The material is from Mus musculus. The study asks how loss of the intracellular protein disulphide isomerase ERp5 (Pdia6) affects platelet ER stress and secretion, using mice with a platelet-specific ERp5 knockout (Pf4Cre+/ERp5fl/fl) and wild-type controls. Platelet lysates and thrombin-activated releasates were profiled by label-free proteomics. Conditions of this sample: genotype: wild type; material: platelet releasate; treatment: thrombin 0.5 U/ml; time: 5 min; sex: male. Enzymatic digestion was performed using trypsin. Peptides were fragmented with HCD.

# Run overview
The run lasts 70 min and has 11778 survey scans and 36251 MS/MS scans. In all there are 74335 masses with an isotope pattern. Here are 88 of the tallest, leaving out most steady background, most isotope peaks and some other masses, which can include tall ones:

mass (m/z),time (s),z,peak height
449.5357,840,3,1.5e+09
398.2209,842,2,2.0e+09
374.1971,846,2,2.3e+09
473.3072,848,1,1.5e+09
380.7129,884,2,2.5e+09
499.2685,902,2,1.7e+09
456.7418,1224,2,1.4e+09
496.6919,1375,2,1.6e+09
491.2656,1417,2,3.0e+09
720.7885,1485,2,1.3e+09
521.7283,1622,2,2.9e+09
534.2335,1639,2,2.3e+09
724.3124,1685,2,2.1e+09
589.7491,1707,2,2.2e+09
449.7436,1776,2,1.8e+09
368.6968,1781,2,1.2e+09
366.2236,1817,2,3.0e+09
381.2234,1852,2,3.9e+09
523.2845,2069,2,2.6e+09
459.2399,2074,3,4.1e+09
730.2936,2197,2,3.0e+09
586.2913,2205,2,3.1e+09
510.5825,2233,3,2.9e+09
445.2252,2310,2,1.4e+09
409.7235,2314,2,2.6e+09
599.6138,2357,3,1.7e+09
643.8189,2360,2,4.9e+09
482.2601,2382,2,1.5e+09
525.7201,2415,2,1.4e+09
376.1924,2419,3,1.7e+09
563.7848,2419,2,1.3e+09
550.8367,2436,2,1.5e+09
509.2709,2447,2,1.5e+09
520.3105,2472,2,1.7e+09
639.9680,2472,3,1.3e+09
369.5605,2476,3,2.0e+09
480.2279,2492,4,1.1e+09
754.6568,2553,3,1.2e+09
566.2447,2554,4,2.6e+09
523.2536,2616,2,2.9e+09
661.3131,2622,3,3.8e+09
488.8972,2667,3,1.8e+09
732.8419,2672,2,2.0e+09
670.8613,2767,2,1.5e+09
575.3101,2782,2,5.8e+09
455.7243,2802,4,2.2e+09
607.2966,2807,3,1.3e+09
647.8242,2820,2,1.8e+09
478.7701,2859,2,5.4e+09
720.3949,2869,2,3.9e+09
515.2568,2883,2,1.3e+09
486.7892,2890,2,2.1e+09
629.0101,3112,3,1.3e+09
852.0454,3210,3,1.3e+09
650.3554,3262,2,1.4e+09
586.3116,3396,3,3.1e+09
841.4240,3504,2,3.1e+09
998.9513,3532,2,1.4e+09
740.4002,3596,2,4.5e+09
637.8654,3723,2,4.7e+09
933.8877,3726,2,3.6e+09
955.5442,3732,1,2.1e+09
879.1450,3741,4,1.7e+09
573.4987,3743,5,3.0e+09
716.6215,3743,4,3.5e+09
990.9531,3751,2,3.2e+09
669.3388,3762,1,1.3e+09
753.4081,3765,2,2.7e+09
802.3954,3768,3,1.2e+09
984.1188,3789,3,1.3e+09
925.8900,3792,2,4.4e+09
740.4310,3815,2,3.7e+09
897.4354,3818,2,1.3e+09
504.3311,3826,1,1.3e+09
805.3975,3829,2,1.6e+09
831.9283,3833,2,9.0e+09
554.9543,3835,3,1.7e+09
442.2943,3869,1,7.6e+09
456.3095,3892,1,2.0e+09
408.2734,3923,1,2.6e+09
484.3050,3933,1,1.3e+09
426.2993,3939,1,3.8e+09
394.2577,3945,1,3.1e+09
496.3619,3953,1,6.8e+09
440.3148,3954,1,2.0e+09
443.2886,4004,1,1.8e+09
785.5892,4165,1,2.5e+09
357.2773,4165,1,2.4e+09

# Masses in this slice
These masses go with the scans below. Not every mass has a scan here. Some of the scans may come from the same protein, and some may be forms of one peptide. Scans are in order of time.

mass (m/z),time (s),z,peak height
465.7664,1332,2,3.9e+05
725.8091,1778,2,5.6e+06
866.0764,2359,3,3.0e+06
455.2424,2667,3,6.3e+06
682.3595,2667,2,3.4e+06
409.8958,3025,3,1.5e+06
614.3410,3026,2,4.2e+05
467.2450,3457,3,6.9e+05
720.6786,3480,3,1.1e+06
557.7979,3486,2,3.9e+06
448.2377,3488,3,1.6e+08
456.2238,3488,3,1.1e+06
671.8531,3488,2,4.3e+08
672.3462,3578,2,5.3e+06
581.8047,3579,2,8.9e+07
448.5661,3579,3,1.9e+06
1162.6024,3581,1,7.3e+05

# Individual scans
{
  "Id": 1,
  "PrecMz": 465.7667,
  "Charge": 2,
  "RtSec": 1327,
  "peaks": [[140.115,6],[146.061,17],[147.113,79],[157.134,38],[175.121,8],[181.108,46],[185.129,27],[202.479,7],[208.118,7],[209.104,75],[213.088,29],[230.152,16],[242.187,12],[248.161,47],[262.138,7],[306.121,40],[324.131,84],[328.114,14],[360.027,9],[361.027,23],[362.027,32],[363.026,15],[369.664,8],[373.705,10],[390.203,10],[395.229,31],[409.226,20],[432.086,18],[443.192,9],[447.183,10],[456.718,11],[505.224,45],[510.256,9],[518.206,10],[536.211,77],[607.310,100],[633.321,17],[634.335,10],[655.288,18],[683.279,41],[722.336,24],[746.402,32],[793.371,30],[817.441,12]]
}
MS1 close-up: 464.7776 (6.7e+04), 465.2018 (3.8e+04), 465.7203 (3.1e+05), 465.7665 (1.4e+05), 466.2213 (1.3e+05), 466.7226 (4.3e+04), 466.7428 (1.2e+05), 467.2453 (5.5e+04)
Top hit: LALKN[+0.9840]QDK
How sure: moderate
Could also be: LALKNQ[+0.9840]DK - very low
The doubt is over which residue is modified.
From: Serine (or cysteine) peptidase inhibitor, clade A, member 3K (Serpina3k, A0A0R4J0I1)
Annotated peaks for the first candidate:
147.113  y1+
262.138  y2+
390.203  y3+
505.224  y4+
633.321  y5+
746.402  y6+
373.705  y6++
817.441  y7+
409.226  y7++
185.129  b2+
157.134  a2+

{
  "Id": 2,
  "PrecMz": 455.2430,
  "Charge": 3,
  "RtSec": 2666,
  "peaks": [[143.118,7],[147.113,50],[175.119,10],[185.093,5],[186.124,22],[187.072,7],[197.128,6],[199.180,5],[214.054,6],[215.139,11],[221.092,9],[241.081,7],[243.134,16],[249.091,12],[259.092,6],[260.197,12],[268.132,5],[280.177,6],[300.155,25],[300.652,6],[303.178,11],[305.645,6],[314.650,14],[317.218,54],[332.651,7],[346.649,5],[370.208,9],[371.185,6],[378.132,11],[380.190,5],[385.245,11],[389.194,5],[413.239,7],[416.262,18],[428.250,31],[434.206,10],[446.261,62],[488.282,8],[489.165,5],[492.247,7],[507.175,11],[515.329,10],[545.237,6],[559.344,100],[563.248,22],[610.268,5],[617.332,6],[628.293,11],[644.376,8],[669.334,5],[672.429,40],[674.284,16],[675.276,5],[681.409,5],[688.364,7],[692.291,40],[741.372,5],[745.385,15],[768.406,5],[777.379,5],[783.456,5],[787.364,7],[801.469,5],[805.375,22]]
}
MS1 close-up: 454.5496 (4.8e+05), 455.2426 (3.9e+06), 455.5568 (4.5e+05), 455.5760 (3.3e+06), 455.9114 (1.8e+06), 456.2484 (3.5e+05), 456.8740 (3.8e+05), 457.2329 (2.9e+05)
Top hit: GKTM[+15.9949]EEILEGLK
How sure: very high
From: Serine (or cysteine) peptidase inhibitor, clade A, member 3K (Serpina3k, A0A0R4J0I1)
Annotated peaks:
147.113  y1+
260.197  y2+
317.218  y3+
446.261  y4+
559.344  y5+
280.177  y5++
672.429  y6+
801.469  y7+
186.124  b2+
434.206  b4+
563.248  b5+
692.291  b6+
346.649  b6++
805.375  b7+
428.250  y4-H2O+
783.456  y7-H2O+
370.208  b4-CH4SO+
545.237  b5-H2O+
628.293  b6-CH4SO+
674.284  b6-H2O+
741.372  b7-CH4SO+
787.364  b7-H2O+
777.379  a7+
187.072  internal EG
215.139  internal EI-CO
241.081  internal EE-H2O
243.134  internal EI
249.091  internal TM[+15.9949]
259.092  internal EE
300.155  internal LEG
378.132  internal TM[+15.9949]E
413.239  internal ILEG
507.175  internal TM[+15.9949]EE

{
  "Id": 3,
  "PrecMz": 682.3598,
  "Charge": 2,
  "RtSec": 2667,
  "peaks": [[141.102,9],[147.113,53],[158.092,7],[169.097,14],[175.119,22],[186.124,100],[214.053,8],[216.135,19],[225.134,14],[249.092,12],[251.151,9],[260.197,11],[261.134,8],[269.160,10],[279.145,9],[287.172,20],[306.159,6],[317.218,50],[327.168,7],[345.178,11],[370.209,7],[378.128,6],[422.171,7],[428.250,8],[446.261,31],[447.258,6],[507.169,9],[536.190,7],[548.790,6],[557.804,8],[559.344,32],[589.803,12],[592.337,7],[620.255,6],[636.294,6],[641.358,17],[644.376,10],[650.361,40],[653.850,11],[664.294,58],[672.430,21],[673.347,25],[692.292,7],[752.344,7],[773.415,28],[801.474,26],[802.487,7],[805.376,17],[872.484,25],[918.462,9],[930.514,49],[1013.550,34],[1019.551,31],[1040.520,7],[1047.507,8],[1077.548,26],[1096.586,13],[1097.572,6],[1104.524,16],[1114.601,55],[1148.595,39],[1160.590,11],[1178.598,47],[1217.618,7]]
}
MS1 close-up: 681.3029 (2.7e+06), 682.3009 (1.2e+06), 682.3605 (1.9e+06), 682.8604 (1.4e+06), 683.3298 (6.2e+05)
The same neutral mass as scan 2, in a different charge state and at about the same time. The peaks in common include scan 2's b7+, y1+, y2+, y3+, y4+, y5+, y6+ and y7+.
Top hit: GKTM[+15.9949]EEILEGLK
How sure: very high
From: Serine (or cysteine) peptidase inhibitor, clade A, member 3K (Serpina3k, A0A0R4J0I1)
Annotated peaks:
147.113  y1+
260.197  y2+
317.218  y3+
446.261  y4+
559.344  y5+
672.430  y6+
801.474  y7+
930.514  y8+
1077.548  y9+
1178.598  y10+
589.803  y10++
653.850  y11++
186.124  b2+
287.172  b3+
692.292  b6+
805.376  b7+
918.462  b8+
1047.507  b9+
1104.524  b10+
1217.618  b11+
428.250  y4-H2O+
1013.550  y9-CH4SO+
1114.601  y10-CH4SO+
1160.590  y10-H2O+
557.804  y10-CH4SO++
169.097  b2-NH3+
269.160  b3-H2O+
370.209  b4-CH4SO+
1040.520  b10-CH4SO+
664.294  a6+
650.361  precursor-CH4SO++
249.092  internal TM[+15.9949]

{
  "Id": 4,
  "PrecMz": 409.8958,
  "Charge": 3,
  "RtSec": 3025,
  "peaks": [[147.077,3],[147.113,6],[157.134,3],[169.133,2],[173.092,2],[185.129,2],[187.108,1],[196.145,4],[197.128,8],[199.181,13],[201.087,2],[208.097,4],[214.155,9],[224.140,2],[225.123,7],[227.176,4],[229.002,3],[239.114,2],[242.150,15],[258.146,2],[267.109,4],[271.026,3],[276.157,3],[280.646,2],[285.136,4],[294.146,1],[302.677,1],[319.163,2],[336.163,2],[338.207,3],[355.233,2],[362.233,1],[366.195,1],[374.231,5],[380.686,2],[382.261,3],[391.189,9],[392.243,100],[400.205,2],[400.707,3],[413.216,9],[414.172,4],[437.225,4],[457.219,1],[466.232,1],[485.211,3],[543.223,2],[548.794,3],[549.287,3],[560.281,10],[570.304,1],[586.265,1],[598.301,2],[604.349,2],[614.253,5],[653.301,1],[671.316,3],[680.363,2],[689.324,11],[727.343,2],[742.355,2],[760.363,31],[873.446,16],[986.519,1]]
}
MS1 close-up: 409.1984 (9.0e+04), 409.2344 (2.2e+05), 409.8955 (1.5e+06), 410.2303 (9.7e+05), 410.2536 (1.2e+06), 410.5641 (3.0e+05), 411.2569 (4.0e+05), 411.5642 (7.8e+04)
Top hit: LQILAEFHEK
How sure: very high
From: Serine (or cysteine) peptidase inhibitor, clade A, member 3K (Serpina3k, A0A0R4J0I1) (or a close relative)
Annotated peaks:
147.113  y1+
276.157  y2+
413.216  y3+
560.281  y4+
280.646  y4++
689.324  y5+
760.363  y6+
380.686  y6++
873.446  y7+
437.225  y7++
986.519  y8+
242.150  b2+
355.233  b3+
258.146  y2-H2O+
671.316  y5-H2O+
336.163  y5-H2O++
742.355  y6-H2O+
548.794  y9-H2O++
549.287  y9-NH3++
224.140  b2-H2O+
225.123  b2-NH3+
338.207  b3-NH3+
214.155  a2+
157.134  internal LA-CO
173.092  internal AE-CO
185.129  internal LA
199.181  internal IL-CO
201.087  internal AE
227.176  internal IL
239.114  internal HE-CO
267.109  internal HE
285.136  internal FH
485.211  internal AEFH
543.223  internal EFHE

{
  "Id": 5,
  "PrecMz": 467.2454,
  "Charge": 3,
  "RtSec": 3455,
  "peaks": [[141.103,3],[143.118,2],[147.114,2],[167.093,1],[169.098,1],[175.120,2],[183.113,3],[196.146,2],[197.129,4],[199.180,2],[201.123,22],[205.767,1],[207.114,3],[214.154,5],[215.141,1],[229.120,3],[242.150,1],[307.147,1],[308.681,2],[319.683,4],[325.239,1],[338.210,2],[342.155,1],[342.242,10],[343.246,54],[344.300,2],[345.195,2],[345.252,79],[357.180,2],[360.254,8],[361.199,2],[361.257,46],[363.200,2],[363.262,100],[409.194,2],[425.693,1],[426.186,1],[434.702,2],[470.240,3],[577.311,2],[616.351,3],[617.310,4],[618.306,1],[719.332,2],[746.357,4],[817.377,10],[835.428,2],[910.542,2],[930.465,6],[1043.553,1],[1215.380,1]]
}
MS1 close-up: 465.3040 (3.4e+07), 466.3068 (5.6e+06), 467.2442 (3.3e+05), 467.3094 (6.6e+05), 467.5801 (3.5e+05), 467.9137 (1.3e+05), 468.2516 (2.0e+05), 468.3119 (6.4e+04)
Top hit: DLQILAEFH[+57.0215]EK
How sure: very low
Could also be: DLQILAEFHE[+57.0215]K - very low
The doubt is over which residue is modified.
From: Serine (or cysteine) peptidase inhibitor, clade A, member 3K (Serpina3k, A0A0R4J0I1) (or a close relative), if the peptide is right
Annotated peaks for the first candidate:
147.114  y1+
470.240  y3+
617.310  y4+
746.357  y5+
817.377  y6+
409.194  y6++
930.465  y7+
1043.553  y8+
229.120  b2+
357.180  b3+
577.311  y9-H2O++
618.306  b10-H2O++
201.123  a2+

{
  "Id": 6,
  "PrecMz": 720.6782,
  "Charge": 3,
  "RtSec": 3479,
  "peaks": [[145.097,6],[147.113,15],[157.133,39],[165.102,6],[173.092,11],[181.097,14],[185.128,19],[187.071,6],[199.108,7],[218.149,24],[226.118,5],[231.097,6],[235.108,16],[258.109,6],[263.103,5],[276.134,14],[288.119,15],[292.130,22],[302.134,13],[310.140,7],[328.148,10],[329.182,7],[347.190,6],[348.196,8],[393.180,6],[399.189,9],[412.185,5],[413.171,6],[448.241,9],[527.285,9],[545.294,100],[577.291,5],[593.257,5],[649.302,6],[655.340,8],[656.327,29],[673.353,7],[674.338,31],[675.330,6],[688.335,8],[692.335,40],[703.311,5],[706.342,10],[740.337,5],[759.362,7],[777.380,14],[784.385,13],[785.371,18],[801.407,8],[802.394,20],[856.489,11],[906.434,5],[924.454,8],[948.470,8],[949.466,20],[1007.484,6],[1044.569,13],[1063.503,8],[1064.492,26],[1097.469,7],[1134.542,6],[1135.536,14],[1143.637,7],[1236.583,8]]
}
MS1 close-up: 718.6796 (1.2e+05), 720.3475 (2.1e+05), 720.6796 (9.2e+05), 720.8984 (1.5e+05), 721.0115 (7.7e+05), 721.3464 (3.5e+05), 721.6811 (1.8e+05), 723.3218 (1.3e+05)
Top hit: ALYQTEAFTADFQ[+0.9840]QPTEAK
How sure: low
Could also be: ALYQTEAFTADFQQ[+0.9840]PTEAK - low
The doubt is over which residue is modified.
From: Serine (or cysteine) peptidase inhibitor, clade A, member 3K (Serpina3k, A0A0R4J0I1)
Annotated peaks for the first candidate:
147.113  y1+
218.149  y2+
347.190  y3+
448.241  y4+
545.294  y5+
673.353  y6+
802.394  y7+
949.466  y8+
1064.492  y9+
1135.536  y10+
1236.583  y11+
692.335  y12++
185.128  b2+
348.196  b3+
577.291  b5+
706.342  b6+
777.380  b7+
924.454  b8+
329.182  y3-H2O+
527.285  y5-H2O+
655.340  y6-H2O+
656.327  y6-NH3+
784.385  y7-H2O+
785.371  y7-NH3+
393.180  y7-NH3++
688.335  b6-H2O+
759.362  b7-H2O+
906.434  b8-H2O+
1007.484  b9-H2O+
157.133  a2+
145.097  internal TA-CO
173.092  internal TA
181.097  internal PT-H2O
187.071  internal AD
199.108  internal PT
226.118  internal QP
231.097  internal TE
235.108  internal DF-CO
258.109  internal Q[+0.9840]Q
263.103  internal DF
288.119  internal TAD
292.130  internal YQ
302.134  internal TEA
310.140  internal PTE-H2O
328.148  internal PTE
399.189  internal PTEA

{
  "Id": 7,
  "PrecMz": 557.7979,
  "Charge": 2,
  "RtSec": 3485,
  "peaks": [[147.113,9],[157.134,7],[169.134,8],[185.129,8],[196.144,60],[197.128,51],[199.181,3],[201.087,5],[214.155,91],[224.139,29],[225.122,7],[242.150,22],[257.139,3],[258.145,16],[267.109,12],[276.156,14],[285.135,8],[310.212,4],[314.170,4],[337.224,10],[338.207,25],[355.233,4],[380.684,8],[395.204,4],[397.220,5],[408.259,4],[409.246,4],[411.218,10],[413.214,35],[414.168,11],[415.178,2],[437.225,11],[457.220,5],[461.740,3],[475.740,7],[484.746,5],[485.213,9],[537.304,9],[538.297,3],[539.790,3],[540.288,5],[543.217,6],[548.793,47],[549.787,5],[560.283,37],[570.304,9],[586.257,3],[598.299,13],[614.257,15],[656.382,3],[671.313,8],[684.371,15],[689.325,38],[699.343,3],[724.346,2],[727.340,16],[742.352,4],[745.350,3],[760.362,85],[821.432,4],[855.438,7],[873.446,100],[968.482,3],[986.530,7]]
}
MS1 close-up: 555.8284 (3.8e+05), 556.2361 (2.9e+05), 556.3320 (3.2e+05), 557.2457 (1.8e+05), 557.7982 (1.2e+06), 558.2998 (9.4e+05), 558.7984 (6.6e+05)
Compared with scan 4, this peptide measures about 113.08 Da lighter. Recurring here: that scan's y3+, y4+, y5+, y6+, y6++, y7+, y7++ and y8+. Shifted by that mass: scan 4's b3+ to 242.150 (b2+ here).
Top hit: QILAEFHEK
How sure: very high
From: Serine (or cysteine) peptidase inhibitor, clade A, member 3K (Serpina3k, A0A0R4J0I1) (or a close relative)
Annotated peaks:
147.113  y1+
276.156  y2+
413.214  y3+
560.283  y4+
689.325  y5+
760.362  y6+
380.684  y6++
873.446  y7+
437.225  y7++
986.530  y8+
242.150  b2+
355.233  b3+
968.482  b8+
484.746  b8++
258.145  y2-H2O+
395.204  y3-H2O+
671.313  y5-H2O+
742.352  y6-H2O+
855.438  y7-H2O+
224.139  b2-H2O+
225.122  b2-NH3+
337.224  b3-H2O+
338.207  b3-NH3+
408.259  b4-H2O+
409.246  b4-NH3+
537.304  b5-H2O+
684.371  b6-H2O+
821.432  b7-H2O+
411.218  b7-H2O++
475.740  b8-H2O++
214.155  a2+
548.793  precursor-H2O++
157.134  internal LA-CO
185.129  internal LA
201.087  internal AE
257.139  internal FH-CO
267.109  internal HE
285.135  internal FH
314.170  internal LAE
485.213  internal AEFH
543.217  internal EFHE

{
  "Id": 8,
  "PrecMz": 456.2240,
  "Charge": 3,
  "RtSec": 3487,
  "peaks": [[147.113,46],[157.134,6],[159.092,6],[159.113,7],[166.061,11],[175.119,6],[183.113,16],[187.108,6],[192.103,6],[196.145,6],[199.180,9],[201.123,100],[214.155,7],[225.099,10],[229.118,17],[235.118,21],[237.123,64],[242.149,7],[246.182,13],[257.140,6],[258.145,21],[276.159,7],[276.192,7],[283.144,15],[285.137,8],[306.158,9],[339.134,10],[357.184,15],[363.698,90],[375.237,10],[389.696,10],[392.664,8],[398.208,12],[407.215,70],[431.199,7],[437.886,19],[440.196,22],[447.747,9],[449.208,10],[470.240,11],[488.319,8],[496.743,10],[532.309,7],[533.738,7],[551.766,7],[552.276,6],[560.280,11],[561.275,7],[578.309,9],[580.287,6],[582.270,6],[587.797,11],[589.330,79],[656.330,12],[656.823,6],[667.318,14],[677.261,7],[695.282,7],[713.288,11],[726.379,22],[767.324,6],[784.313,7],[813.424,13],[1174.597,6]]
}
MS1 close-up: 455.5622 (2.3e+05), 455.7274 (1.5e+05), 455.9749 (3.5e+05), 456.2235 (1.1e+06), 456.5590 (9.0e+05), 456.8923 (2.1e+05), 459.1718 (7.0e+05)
Relative to scan 4, this peptide measures about 138.98 Da heavier. The peaks in common include scan 4's y1+, y2+ and y4+.
Top hit: DLQILAEFHEK with an aluminium ion in place of three protons (+23.958 Da); the site is not settled
How sure: high
From: Serine (or cysteine) peptidase inhibitor, clade A, member 3K (Serpina3k, A0A0R4J0I1) (or a close relative)
Annotated peaks:
147.113  y1+
276.159  y2+
560.280  y4+
713.288  y5+
784.313  y6+
392.664  y6++
449.208  y7++
229.118  b2+
357.184  b3+
258.145  y2-H2O+
695.282  y5-H2O+
440.196  y7-H2O++
496.743  y8-H2O++
561.275  y9-NH3++
201.123  a2+

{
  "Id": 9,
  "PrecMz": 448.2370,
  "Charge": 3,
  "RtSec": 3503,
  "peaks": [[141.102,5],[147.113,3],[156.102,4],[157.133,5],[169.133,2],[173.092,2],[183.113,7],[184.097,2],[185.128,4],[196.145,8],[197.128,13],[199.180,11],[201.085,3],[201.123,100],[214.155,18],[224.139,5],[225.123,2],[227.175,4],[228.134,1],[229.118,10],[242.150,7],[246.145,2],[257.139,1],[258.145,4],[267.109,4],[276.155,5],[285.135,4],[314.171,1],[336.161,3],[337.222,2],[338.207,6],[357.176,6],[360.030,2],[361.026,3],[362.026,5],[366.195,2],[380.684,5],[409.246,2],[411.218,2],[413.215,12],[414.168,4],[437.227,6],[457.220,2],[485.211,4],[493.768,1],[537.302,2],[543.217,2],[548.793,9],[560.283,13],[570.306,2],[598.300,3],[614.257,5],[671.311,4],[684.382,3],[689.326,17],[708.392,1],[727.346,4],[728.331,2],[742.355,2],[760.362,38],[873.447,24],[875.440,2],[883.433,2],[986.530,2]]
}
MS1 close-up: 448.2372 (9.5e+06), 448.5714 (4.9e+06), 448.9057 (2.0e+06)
Against scan 8, this peptide measures about 23.96 Da lighter. The peaks in common include scan 8's b2+, b3+, y1+, y2+ and y4+. Shifted by that mass, divided by the ion's charge: that scan's y5+ to 689.326, y6+ to 760.362, y6++ to 380.684, y7++ to 437.227.
Top hit: DLQILAEFHEK
How sure: very high
From: Serine (or cysteine) peptidase inhibitor, clade A, member 3K (Serpina3k, A0A0R4J0I1) (or a close relative)
Annotated peaks:
147.113  y1+
276.155  y2+
413.215  y3+
560.283  y4+
689.326  y5+
760.362  y6+
380.684  y6++
873.447  y7+
437.227  y7++
986.530  y8+
493.768  y8++
229.118  b2+
357.176  b3+
258.145  y2-H2O+
671.311  y5-H2O+
336.161  y5-H2O++
742.355  y6-H2O+
548.793  y9-H2O++
201.123  a2+
157.133  internal LA-CO
173.092  internal AE-CO
185.128  internal LA
199.180  internal IL-CO
201.085  internal AE
214.155  internal LQ-CO
227.175  internal IL
242.150  internal LQ
257.139  internal FH-CO
267.109  internal HE
285.135  internal FH
314.171  internal LAE
485.211  internal AEFH
543.217  internal EFHE

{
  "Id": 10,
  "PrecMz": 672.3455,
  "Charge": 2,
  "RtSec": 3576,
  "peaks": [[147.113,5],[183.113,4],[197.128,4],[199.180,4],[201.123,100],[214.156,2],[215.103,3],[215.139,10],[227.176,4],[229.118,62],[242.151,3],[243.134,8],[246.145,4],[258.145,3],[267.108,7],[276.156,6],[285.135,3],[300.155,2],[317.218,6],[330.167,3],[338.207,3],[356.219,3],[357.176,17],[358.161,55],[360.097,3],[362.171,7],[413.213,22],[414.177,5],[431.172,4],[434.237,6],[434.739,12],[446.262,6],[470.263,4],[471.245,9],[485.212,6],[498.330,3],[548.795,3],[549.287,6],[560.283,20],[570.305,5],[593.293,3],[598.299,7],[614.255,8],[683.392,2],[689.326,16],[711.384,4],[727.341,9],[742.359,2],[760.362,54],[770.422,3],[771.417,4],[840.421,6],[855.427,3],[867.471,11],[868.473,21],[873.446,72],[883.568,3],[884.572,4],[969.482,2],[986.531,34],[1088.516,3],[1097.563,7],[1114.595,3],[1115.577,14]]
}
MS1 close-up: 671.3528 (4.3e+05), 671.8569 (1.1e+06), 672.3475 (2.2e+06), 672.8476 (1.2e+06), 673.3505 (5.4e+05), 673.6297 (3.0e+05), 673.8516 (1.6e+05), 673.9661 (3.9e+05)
Relative to scan 9, the neutral mass is about 0.99 Da heavier. The peaks in common include that scan's y1+, y2+, y3+, y4+, y5+, y6+, y7+ and y8+. Moved by the same mass: scan 9's b3+ to 358.161.
Top hit: DLQ[+0.9840]ILAEFHEK
How sure: very high
From: Serine (or cysteine) peptidase inhibitor, clade A, member 3K (Serpina3k, A0A0R4J0I1) (or a close relative)
Annotated peaks:
147.113  y1+
276.156  y2+
413.213  y3+
560.283  y4+
689.326  y5+
760.362  y6+
873.446  y7+
986.531  y8+
1115.577  y9+
229.118  b2+
358.161  b3+
471.245  b4+
258.145  y2-H2O+
742.359  y6-H2O+
1097.563  y9-H2O+
549.287  y9-H2O++
201.123  a2+
330.167  a3+
199.180  internal IL-CO
215.139  internal LQ[+0.9840]-CO
227.176  internal IL
243.134  internal LQ[+0.9840]
267.108  internal HE
285.135  internal FH
356.219  internal LQ[+0.9840]I
414.177  internal EFH
485.212  internal AEFH

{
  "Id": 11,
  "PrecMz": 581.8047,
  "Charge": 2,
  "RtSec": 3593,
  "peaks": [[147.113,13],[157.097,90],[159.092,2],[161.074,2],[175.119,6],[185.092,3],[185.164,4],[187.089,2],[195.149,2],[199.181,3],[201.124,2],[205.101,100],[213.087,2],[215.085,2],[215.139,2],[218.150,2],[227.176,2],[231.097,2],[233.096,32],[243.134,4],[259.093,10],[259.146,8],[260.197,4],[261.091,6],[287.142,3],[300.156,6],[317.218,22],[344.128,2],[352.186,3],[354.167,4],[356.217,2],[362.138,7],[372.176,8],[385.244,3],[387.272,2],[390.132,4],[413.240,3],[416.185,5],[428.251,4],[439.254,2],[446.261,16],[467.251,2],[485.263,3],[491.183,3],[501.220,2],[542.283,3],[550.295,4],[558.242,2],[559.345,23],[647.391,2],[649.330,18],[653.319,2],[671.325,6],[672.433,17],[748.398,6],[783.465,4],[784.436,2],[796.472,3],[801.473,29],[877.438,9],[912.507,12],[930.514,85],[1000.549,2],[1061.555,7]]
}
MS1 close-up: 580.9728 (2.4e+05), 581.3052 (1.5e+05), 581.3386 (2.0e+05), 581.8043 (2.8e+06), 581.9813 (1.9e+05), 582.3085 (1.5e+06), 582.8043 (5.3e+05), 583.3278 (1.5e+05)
Compared with scan 3, this peptide measures about 201.11 Da lighter. Shared peaks include scan 3's y1+, y2+, y3+, y4+, y5+, y6+, y7+ and y8+. Shifted by that mass: scan 3's b6+ to 491.183 (b4+ here).
Top hit: TMEEILEGLK
How sure: very high
From: Serine (or cysteine) peptidase inhibitor, clade A, member 3K (Serpina3k, A0A0R4J0I1)
Annotated peaks:
147.113  y1+
260.197  y2+
317.218  y3+
446.261  y4+
559.345  y5+
672.433  y6+
801.473  y7+
930.514  y8+
1061.555  y9+
233.096  b2+
362.138  b3+
491.183  b4+
428.251  y4-H2O+
783.465  y7-H2O+
912.507  y8-H2O+
215.085  b2-H2O+
344.128  b3-H2O+
205.101  a2+
199.181  internal IL-CO
215.139  internal EI-CO
227.176  internal IL
231.097  internal EE-CO
243.134  internal EI
259.093  internal EE
261.091  internal ME
300.156  internal LEG
354.167  internal EEI-H2O
356.217  internal EIL
372.176  internal EEI
390.132  internal MEE
413.240  internal ILEG
485.263  internal EEIL

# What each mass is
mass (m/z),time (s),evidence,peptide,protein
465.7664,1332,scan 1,LALKN[+0.9840]QDK (site uncertain),Serpina3k
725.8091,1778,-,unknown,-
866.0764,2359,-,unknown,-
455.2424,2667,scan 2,GKTM[+15.9949]EEILEGLK,Serpina3k
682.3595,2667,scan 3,GKTM[+15.9949]EEILEGLK,Serpina3k
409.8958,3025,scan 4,LQILAEFHEK,Serpina3k (or a close relative)
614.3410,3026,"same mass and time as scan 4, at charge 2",LQILAEFHEK,Serpina3k (or a close relative)
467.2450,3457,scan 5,DLQILAEFH[+57.0215]EK (only a guess),"Serpina3k (or a close relative), if the peptide is right"
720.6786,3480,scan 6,ALYQTEAFTADFQ[+0.9840]QPTEAK (site uncertain),Serpina3k
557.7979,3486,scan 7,QILAEFHEK,Serpina3k (or a close relative)
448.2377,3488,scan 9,DLQILAEFHEK,Serpina3k (or a close relative)
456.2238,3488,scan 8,DLQILAEFHEK with an aluminium ion in place of three protons (+23.958 Da); the site is not settled,Serpina3k (or a close relative)
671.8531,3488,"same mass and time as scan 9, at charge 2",DLQILAEFHEK,Serpina3k (or a close relative)
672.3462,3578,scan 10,DLQ[+0.9840]ILAEFHEK,Serpina3k (or a close relative)
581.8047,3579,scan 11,TMEEILEGLK,Serpina3k
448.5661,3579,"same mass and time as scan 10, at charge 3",DLQ[+0.9840]ILAEFHEK,Serpina3k (or a close relative)
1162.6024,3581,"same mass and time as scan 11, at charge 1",TMEEILEGLK,Serpina3k

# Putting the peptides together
- Scans 1, 2, 3, 4, 6, 7, 8, 9, 10 and 11: 7 peptides of Serine (or cysteine) peptidase inhibitor, clade A, member 3K (Serpina3k, A0A0R4J0I1). These scans cover residues 63-70, 92-103, 145-155 and 158-176 of its 418 residues. 3 of the peptides could also come from a close relative. Scan 5 may belong here too.